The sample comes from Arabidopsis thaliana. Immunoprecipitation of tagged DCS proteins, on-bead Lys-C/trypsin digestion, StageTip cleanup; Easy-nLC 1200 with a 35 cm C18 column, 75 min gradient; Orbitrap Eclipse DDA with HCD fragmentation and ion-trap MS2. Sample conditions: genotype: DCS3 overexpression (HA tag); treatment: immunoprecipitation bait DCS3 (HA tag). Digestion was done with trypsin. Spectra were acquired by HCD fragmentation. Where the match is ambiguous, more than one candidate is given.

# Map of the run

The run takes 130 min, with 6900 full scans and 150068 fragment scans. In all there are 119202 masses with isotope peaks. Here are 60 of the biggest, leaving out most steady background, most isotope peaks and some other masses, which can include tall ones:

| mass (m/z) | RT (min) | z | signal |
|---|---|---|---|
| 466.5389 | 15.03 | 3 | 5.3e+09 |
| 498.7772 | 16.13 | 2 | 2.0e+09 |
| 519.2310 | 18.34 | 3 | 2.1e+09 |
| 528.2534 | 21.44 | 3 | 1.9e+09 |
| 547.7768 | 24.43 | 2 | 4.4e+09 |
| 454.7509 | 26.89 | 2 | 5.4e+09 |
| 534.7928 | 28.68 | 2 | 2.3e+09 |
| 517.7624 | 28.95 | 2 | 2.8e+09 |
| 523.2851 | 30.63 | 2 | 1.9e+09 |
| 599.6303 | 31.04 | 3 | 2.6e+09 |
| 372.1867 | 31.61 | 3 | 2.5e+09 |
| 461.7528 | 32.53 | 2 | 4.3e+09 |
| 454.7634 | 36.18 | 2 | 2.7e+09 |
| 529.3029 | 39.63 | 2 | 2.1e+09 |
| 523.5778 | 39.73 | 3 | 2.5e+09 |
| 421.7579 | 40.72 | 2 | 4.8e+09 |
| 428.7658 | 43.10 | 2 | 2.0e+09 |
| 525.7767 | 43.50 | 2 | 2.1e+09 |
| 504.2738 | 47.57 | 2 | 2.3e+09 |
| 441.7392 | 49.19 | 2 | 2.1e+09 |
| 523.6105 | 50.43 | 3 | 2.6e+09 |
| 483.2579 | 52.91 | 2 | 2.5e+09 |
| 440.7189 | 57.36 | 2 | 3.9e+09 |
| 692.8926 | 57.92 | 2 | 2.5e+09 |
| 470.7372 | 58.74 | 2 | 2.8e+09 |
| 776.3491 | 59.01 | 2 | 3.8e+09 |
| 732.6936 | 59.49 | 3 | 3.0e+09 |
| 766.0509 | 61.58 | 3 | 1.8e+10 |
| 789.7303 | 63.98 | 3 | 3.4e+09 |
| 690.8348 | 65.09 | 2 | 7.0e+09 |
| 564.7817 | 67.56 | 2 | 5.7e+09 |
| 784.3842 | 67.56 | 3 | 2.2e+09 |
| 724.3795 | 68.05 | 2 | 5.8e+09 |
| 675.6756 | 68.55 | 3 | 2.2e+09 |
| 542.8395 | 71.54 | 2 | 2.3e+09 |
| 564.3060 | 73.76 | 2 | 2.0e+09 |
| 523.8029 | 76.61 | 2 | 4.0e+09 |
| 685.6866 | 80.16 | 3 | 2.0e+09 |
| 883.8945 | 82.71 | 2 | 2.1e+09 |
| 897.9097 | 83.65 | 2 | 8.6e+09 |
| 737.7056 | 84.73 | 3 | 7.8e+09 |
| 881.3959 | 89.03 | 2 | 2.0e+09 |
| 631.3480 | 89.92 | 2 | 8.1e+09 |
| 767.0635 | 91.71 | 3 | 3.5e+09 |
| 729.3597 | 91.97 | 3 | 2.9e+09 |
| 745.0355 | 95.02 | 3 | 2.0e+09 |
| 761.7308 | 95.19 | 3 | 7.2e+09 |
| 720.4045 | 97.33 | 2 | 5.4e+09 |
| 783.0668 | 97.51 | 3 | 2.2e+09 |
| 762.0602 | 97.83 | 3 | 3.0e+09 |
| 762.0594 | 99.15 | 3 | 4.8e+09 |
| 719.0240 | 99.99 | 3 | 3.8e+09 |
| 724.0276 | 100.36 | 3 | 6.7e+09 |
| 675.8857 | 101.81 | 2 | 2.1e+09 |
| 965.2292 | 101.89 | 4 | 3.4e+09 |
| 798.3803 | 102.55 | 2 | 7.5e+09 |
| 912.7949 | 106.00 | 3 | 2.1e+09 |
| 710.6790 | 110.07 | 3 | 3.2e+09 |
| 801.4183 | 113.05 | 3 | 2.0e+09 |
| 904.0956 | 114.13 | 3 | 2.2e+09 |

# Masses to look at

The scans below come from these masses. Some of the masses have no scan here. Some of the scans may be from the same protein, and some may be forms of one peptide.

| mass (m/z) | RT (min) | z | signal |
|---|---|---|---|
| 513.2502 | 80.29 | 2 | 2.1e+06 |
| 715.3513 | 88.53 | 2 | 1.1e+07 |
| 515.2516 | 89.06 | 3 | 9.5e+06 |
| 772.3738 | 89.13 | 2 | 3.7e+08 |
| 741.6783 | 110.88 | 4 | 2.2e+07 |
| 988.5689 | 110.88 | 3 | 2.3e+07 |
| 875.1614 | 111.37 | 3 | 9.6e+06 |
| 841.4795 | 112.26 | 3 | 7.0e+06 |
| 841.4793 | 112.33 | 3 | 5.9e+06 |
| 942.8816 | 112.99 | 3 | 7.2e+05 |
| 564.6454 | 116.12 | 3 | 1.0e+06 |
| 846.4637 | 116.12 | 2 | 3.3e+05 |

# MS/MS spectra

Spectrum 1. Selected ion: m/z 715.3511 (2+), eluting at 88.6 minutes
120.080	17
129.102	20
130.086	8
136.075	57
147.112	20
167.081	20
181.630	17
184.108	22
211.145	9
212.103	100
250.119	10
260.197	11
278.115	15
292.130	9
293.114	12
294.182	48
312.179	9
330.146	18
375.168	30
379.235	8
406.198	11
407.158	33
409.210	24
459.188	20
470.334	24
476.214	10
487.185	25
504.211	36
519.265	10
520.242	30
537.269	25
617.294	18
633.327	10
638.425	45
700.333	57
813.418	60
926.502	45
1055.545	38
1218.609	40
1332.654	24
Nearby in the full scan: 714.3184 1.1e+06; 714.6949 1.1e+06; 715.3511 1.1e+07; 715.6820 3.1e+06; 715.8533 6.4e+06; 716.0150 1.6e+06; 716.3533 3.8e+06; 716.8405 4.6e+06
Interpretation: PNYEILYQDFK
Probability: 99%
Source protein: DExH-box ATP-dependent RNA helicase DExH12 (BRR2A, Q9SYP1)
Peak identities: 147.112: y1+ +K; 294.182: y2+ +F; 409.210: y3+ +D; 537.269: y4+ +Q; 700.333: y5+ +Y; 813.418: y6+ +L; 926.502: y7+ +I; 1055.545: y8+ +E; 1218.609: y9+ +Y; 1332.654: y10+ +N; 212.103: b2+ +PN; 375.168: b3+ +Y; 504.211: b4+ +E; 617.294: b5+ +I; 129.102: y1-H2O+; 130.086: y1-NH3+; 520.242: y4-NH3+; 487.185: b4-NH3+; 184.108: a2+; 476.214: a4+; 250.119: int. NY-CO; 278.115: int. NY; 292.130: int. YQ; 293.114: int. YE; 406.198: int. YEI; 407.158: int. NYE; 120.080: F immonium; 136.075: Y immonium

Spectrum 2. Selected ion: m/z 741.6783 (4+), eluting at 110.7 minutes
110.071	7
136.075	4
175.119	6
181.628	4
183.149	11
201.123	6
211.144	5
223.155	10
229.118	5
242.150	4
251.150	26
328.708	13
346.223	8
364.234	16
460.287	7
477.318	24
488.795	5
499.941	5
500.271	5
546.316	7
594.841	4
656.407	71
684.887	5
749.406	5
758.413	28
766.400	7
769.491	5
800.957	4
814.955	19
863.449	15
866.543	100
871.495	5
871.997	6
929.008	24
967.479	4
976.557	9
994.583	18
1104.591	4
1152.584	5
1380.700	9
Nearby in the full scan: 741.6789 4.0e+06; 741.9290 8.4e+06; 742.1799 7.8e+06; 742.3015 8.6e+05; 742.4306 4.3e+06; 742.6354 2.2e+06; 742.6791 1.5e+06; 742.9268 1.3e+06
Interpretation: HLILPEKYPPPTELLDLQPLPVTALR
Probability: 99%
Source protein: DExH-box ATP-dependent RNA helicase DExH12 (BRR2A, Q9SYP1)
Peak identities: 175.119: y1+ +R; 460.287: y4+ +TAL; 656.407: y6+ +PV; 328.708: y6++; 769.491: y7+ +L; 866.543: y8+ +P; 251.150: b2+ +HL; 364.234: b3+ +I; 477.318: b4+ +L; 546.316: b9++; 594.841: b10++ +P; 758.413: b13++ +PTE; 814.955: b14++ +L; 871.495: b15++ +L; 929.008: b16++ +D; 488.795: y9-H2O++; 346.223: b3-H2O+; 976.557: b8-H2O+; 684.887: b12-H2O++; 749.406: b13-H2O++; 223.155: a2+; 183.149: int. LP-CO; 201.123: int. VT; 211.144: int. LP; 229.118: int. LD; 242.150: int. LQ; 110.071: H immonium; 136.075: Y immonium; 871.997: b15++ isotope

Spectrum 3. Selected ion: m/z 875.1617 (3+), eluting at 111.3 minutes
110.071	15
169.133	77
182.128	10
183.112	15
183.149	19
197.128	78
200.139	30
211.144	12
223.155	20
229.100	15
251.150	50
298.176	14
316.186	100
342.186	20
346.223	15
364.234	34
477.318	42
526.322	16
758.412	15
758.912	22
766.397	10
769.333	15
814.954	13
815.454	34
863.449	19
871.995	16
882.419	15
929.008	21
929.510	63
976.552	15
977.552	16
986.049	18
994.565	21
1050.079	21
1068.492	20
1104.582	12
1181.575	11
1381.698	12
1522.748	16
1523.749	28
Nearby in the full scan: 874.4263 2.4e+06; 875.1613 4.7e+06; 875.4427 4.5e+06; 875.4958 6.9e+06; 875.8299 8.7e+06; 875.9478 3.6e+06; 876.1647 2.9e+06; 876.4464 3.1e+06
Compared with scan 2, this peptide measures about 340.22 Da lighter. Shared peaks include scan 2's b2+, b3+, b4+, b13++, b14++ and b16++. Moved by the same mass: that scan's y6+ to 316.186 (y3+ here), y8+ to 526.322 (y5+ here).
Interpretation: HLILPEKYPPPTELLDLQPLPVT
Probability: 90%
Source protein: DExH-box ATP-dependent RNA helicase DExH12 (BRR2A, Q9SYP1)
Peak identities: 316.186: y3+ +PVT; 526.322: y5+ +PL; 251.150: b2+ +HL; 364.234: b3+ +I; 477.318: b4+ +L; 994.565: b8+; 758.412: b13++; 814.954: b14++ +L; 929.008: b16++ +LD; 298.176: y3-H2O+; 346.223: b3-H2O+; 976.552: b8-H2O+; 977.552: b8-NH3+; 223.155: a2+; 169.133: int. PV-CO; 183.149: int. LP-CO; 197.128: int. PV; 211.144: int. LP; 110.071: H immonium; 758.912: b13++ isotope

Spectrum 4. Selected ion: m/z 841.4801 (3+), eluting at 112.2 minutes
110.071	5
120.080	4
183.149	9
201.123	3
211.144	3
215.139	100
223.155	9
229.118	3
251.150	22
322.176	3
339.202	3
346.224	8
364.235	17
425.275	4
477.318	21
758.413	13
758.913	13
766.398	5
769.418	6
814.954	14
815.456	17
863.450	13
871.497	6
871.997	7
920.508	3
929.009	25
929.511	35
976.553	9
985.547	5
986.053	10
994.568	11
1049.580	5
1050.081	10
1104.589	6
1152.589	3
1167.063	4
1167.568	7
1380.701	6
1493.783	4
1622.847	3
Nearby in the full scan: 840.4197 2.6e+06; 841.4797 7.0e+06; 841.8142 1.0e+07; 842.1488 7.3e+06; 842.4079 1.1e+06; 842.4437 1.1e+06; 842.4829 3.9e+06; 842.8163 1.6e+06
Relative to scan 3, this peptide measures about 101.04 Da lighter. Shared peaks include scan 3's b2+, b3+, b4+, b8+, b13++, b14++ and b16++. Moved by the same mass: that scan's y3+ to 215.139 (y2+ here), y5+ to 425.275 (y4+ here).
Interpretation: HLILPEKYPPPTELLDLQPLPV
Probability: 99%
Source protein: DExH-box ATP-dependent RNA helicase DExH12 (BRR2A, Q9SYP1) (or a close relative)
Peak identities: 215.139: y2+ +PV; 425.275: y4+ +PL; 251.150: b2+ +HL; 364.235: b3+ +I; 477.318: b4+ +L; 994.568: b8+; 758.413: b13++; 814.954: b14++ +L; 871.497: b15++ +L; 929.009: b16++ +D; 985.547: b17++ +L; 1049.580: b18++ +Q; 346.224: b3-H2O+; 976.553: b8-H2O+; 223.155: a2+; 183.149: int. LP-CO; 201.123: int. LD-CO; 211.144: int. LP; 229.118: int. LD; 339.202: int. LQP; 110.071: H immonium; 758.913: b13++ isotope; 815.456: b14++ isotope; 871.997: b15++ isotope; 929.511: b16++ isotope; 986.053: b17++ isotope; 1050.081: b18++ isotope

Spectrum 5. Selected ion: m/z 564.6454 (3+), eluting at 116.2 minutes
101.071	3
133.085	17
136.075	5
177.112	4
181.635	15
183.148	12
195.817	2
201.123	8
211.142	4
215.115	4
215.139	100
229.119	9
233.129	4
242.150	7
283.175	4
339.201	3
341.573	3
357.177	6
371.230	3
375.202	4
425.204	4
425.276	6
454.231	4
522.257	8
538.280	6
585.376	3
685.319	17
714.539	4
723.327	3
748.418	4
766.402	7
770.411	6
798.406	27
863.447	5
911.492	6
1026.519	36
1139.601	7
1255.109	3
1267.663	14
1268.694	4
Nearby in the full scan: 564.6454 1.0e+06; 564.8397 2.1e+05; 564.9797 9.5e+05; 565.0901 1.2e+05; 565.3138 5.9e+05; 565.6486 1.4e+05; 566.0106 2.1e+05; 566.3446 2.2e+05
Interpretation: YPPPTELLDLQPLPV
Probability: 99%
Source protein: DExH-box ATP-dependent RNA helicase DExH12 (BRR2A, Q9SYP1) (or a close relative)
Peak identities: 215.139: y2+ +PV; 425.276: y4+ +PL; 685.319: b6+; 798.406: b7+ +L; 911.492: b8+ +L; 1026.519: b9+ +D; 1139.601: b10+ +L; 1267.663: b11+ +Q; 233.129: a2+; 770.411: a7+; 183.148: int. PL-CO; 201.123: int. LD-CO; 211.142: int. PL; 229.119: int. LD; 242.150: int. LQ; 339.201: int. LQP; 357.177: int. DLQ; 425.204: int. PPTE; 454.231: int. DLQP; 522.257: int. PPPTE; 101.071: Q immonium; 136.075: Y immonium

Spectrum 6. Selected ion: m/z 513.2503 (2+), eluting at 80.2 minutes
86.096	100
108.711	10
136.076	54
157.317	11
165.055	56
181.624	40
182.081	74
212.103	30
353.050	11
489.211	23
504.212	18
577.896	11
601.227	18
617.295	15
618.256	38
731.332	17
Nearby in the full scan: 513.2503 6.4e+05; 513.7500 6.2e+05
Interpretation: NPNYEILY
Probability: 99%
Source protein: DExH-box ATP-dependent RNA helicase DExH12 (BRR2A, Q9SYP1)
Peak identities: 182.081: y1+ +Y; 212.103: b2+ +NP; 489.211: b4+ +NY; 618.256: b5+ +E; 731.332: b6+ +I; 601.227: b5-NH3+; 504.212: int. PNYE; 617.295: int. PNYEI; 86.096: L/I immonium; 136.076: Y immonium

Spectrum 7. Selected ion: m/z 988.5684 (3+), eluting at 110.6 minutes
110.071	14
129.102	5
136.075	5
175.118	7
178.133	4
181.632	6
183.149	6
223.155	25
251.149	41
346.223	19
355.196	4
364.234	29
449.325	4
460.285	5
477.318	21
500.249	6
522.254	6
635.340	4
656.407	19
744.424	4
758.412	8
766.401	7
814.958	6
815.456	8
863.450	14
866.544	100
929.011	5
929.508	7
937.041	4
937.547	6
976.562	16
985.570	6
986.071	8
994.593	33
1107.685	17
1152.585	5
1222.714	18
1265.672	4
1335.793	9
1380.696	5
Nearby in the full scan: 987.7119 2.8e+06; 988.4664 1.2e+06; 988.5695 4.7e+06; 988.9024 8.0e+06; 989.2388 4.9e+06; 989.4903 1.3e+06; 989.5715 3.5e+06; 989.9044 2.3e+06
The same neutral mass as scan 2, at another charge and at about the same time. The peaks in common include scan 2's b4+, b13++, b14++, b16++, y1+, y4+, y6+ and y8+.
Interpretation: HLILPEKYPPPTELLDLQPLPVTALR
Probability: 99%
Source protein: DExH-box ATP-dependent RNA helicase DExH12 (BRR2A, Q9SYP1)
Peak identities: 175.118: y1+ +R; 460.285: y4+ +TAL; 656.407: y6+ +PV; 866.544: y8+ +PL; 994.593: y9+ +Q; 1107.685: y10+ +L; 1222.714: y11+ +D; 1335.793: y12+ +L; 937.041: y17++; 251.149: b2+ +HL; 364.234: b3+ +I; 477.318: b4+ +L; 758.412: b13++; 814.958: b14++ +L; 929.011: b16++ +LD; 346.223: b3-H2O+; 976.562: b8-H2O+; 223.155: a2+; 449.325: a4+; 355.196: int. PEK; 522.254: int. PPPTE; 635.340: int. PPPTEL; 110.071: H immonium; 136.075: Y immonium; 815.456: b14++ isotope; 929.508: b16++ isotope; 937.547: y17++ isotope

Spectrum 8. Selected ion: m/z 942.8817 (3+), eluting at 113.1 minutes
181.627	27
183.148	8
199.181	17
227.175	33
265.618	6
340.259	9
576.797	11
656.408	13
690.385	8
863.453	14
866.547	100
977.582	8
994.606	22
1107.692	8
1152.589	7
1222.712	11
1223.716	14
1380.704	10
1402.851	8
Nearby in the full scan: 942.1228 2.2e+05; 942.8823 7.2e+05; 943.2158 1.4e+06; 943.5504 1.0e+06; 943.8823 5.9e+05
Relative to scan 7, the neutral mass is about 137.06 Da lighter. Shared peaks include that scan's y6+, y8+, y9+, y10+ and y11+. Moved by the same mass: scan 7's b3+ to 227.175 (b2+ here), b4+ to 340.259 (b3+ here).
Interpretation: LILPEKYPPPTELLDLQPLPVTALR
Probability: 90%
Source protein: DExH-box ATP-dependent RNA helicase DExH12 (BRR2A, Q9SYP1)
Peak identities: 656.408: y6+; 866.547: y8+ +PL; 994.606: y9+ +Q; 1107.692: y10+ +L; 1222.712: y11+ +D; 227.175: b2+ +LI; 340.259: b3+ +L; 977.582: y9-NH3+; 199.181: a2+; 1223.716: y11+ isotope

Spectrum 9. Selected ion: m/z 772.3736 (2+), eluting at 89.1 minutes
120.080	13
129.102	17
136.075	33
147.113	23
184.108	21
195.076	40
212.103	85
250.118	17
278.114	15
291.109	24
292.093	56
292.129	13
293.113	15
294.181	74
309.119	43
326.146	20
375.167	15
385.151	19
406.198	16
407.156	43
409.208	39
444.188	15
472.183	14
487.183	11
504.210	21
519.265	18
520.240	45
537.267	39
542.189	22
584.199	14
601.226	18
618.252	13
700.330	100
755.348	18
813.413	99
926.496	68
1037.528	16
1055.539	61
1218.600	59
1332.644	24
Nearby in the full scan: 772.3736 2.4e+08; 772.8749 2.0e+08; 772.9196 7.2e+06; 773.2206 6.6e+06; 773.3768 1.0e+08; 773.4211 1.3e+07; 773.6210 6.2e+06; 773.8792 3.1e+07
Against scan 1, this peptide measures about 114.05 Da heavier. Recurring here: that scan's y3+, y4+, y5+, y6+, y7+, y8+, y9+ and y10+. Shifted by that mass: that scan's b2+ to 326.146 (b3+ here), b4+ to 618.252 (b5+ here).
Interpretation: NPNYEILYQDFK
Probability: 99%
Source protein: DExH-box ATP-dependent RNA helicase DExH12 (BRR2A, Q9SYP1)
Peak identities: 147.113: y1+ +K; 294.181: y2+ +F; 409.208: y3+ +D; 537.267: y4+ +Q; 700.330: y5+ +Y; 813.413: y6+ +L; 926.496: y7+ +I; 1055.539: y8+ +E; 1218.600: y9+ +Y; 1332.644: y10+ +N; 212.103: b2+ +NP; 326.146: b3+ +N; 618.252: b5+ +YE; 129.102: y1-H2O+; 520.240: y4-NH3+; 1037.528: y8-H2O+; 195.076: b2-NH3+; 309.119: b3-NH3+; 472.183: b4-NH3+; 601.226: b5-NH3+; 184.108: a2+; 250.118: int. NY-CO; 278.114: int. NY; 292.129: int. YQ; 293.113: int. YE; 375.167: int. PNY; 406.198: int. YEI; 407.156: int. NYE; 504.210: int. PNYE; 120.080: F immonium; 136.075: Y immonium

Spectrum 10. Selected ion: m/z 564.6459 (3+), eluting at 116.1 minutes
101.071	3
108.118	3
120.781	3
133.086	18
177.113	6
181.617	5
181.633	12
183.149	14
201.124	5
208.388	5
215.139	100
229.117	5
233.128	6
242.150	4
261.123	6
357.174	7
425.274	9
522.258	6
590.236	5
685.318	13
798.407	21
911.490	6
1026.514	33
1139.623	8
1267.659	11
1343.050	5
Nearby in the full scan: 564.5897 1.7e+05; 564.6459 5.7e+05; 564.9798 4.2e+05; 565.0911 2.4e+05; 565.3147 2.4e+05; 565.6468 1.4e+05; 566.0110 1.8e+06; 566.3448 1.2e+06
The same precursor as scan 5 and at about the same time. The peaks in common include scan 5's b6+, b7+, b8+, b9+, b11+, y2+ and y4+.
Interpretation: YPPPTELLDLQPLPV
Probability: 99%
Source protein: DExH-box ATP-dependent RNA helicase DExH12 (BRR2A, Q9SYP1) (or a close relative)
Peak identities: 215.139: y2+ +PV; 425.274: y4+ +PL; 261.123: b2+ +YP; 685.318: b6+; 798.407: b7+ +L; 911.490: b8+ +L; 1026.514: b9+ +D; 1267.659: b11+ +LQ; 233.128: a2+; 201.124: int. LD-CO; 229.117: int. LD; 242.150: int. LQ; 357.174: int. DLQ; 522.258: int. PPPTE; 101.071: Q immonium

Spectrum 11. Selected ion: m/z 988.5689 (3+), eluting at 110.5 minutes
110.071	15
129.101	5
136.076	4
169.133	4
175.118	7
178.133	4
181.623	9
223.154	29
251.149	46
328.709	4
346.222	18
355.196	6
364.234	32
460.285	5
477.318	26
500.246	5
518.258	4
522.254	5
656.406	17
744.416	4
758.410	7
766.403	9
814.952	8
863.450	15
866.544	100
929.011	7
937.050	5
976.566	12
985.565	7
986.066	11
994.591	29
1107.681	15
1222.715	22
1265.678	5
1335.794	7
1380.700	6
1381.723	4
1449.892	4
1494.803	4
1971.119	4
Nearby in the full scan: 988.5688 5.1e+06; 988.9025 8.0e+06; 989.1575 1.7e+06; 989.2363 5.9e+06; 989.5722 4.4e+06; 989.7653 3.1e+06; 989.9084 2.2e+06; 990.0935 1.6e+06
Same neutral mass as scan 2, at another charge and at about the same time. Recurring here: that scan's b13++, b14++, b16++, y1+, y4+, y6+, y6++ and y8+.
Interpretation: HLILPEKYPPPTELLDLQPLPVTALR
Probability: 99%
Source protein: DExH-box ATP-dependent RNA helicase DExH12 (BRR2A, Q9SYP1)
Peak identities: 175.118: y1+ +R; 460.285: y4+ +TAL; 656.406: y6+ +PV; 328.709: y6++; 866.544: y8+ +PL; 1107.681: y10+ +LQ; 1222.715: y11+ +D; 1335.794: y12+ +L; 937.050: y17++; 251.149: b2+ +HL; 364.234: b3+ +I; 477.318: b4+ +L; 758.410: b13++; 814.952: b14++ +L; 929.011: b16++ +LD; 985.565: b17++ +L; 346.222: b3-H2O+; 976.566: b8-H2O+; 223.154: a2+; 355.196: int. PEK; 518.258: int. PEKY; 522.254: int. PPPTE; 110.071: H immonium; 136.076: Y immonium; 986.066: b17++ isotope

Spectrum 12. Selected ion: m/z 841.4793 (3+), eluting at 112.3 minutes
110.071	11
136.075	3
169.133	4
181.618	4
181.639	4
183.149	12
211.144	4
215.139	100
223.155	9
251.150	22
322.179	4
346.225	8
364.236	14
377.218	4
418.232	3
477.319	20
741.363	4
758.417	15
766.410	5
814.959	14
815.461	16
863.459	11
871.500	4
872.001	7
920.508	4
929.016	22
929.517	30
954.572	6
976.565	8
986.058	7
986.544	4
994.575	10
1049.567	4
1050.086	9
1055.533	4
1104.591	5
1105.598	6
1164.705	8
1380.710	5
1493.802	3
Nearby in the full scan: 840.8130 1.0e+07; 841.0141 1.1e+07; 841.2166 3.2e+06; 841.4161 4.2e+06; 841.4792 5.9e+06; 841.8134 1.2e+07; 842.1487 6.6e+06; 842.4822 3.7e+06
The same precursor as scan 4 and at about the same time. Shared peaks include scan 4's b3+, b4+, b8+, b13++, b14++, b15++, b16++ and y2+.
Interpretation: HLILPEKYPPPTELLDLQPLPV
Probability: 90%
Source protein: DExH-box ATP-dependent RNA helicase DExH12 (BRR2A, Q9SYP1) (or a close relative)
Peak identities: 215.139: y2+ +PV; 251.150: b2+ +HL; 364.236: b3+ +I; 477.319: b4+ +L; 994.575: b8+; 758.417: b13++; 814.959: b14++ +L; 871.500: b15++ +L; 929.016: b16++ +D; 346.225: b3-H2O+; 976.565: b8-H2O+; 920.508: b16-NH3++; 223.155: a2+; 183.149: int. LP-CO; 211.144: int. LP; 110.071: H immonium; 136.075: Y immonium; 815.461: b14++ isotope; 872.001: b15++ isotope; 929.517: b16++ isotope

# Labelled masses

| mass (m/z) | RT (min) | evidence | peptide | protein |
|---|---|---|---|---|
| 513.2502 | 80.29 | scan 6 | NPNYEILY | BRR2A |
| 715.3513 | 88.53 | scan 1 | PNYEILYQDFK | BRR2A |
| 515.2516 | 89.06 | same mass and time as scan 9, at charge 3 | NPNYEILYQDFK | BRR2A |
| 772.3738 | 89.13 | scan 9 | NPNYEILYQDFK | BRR2A |
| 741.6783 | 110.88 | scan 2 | HLILPEKYPPPTELLDLQPLPVTALR | BRR2A |
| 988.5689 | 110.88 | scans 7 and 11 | HLILPEKYPPPTELLDLQPLPVTALR | BRR2A |
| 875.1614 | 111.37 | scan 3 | HLILPEKYPPPTELLDLQPLPVT | BRR2A |
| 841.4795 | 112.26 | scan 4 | HLILPEKYPPPTELLDLQPLPV | BRR2A (or a close relative) |
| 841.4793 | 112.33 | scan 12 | HLILPEKYPPPTELLDLQPLPV | BRR2A (or a close relative) |
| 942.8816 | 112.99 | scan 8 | LILPEKYPPPTELLDLQPLPVTALR | BRR2A |
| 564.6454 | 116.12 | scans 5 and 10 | YPPPTELLDLQPLPV | BRR2A (or a close relative) |
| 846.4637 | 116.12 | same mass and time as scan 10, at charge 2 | YPPPTELLDLQPLPV | BRR2A (or a close relative) |

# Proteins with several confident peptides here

- Scans 1, 2, 3, 4, 5, 6, 7, 8, 9, 10, 11 and 12: 8 peptides of DExH-box ATP-dependent RNA helicase DExH12 (BRR2A, Q9SYP1). These scans cover residues 1312-1349 of its 2171 residues. 2 of the peptides could also come from a close relative.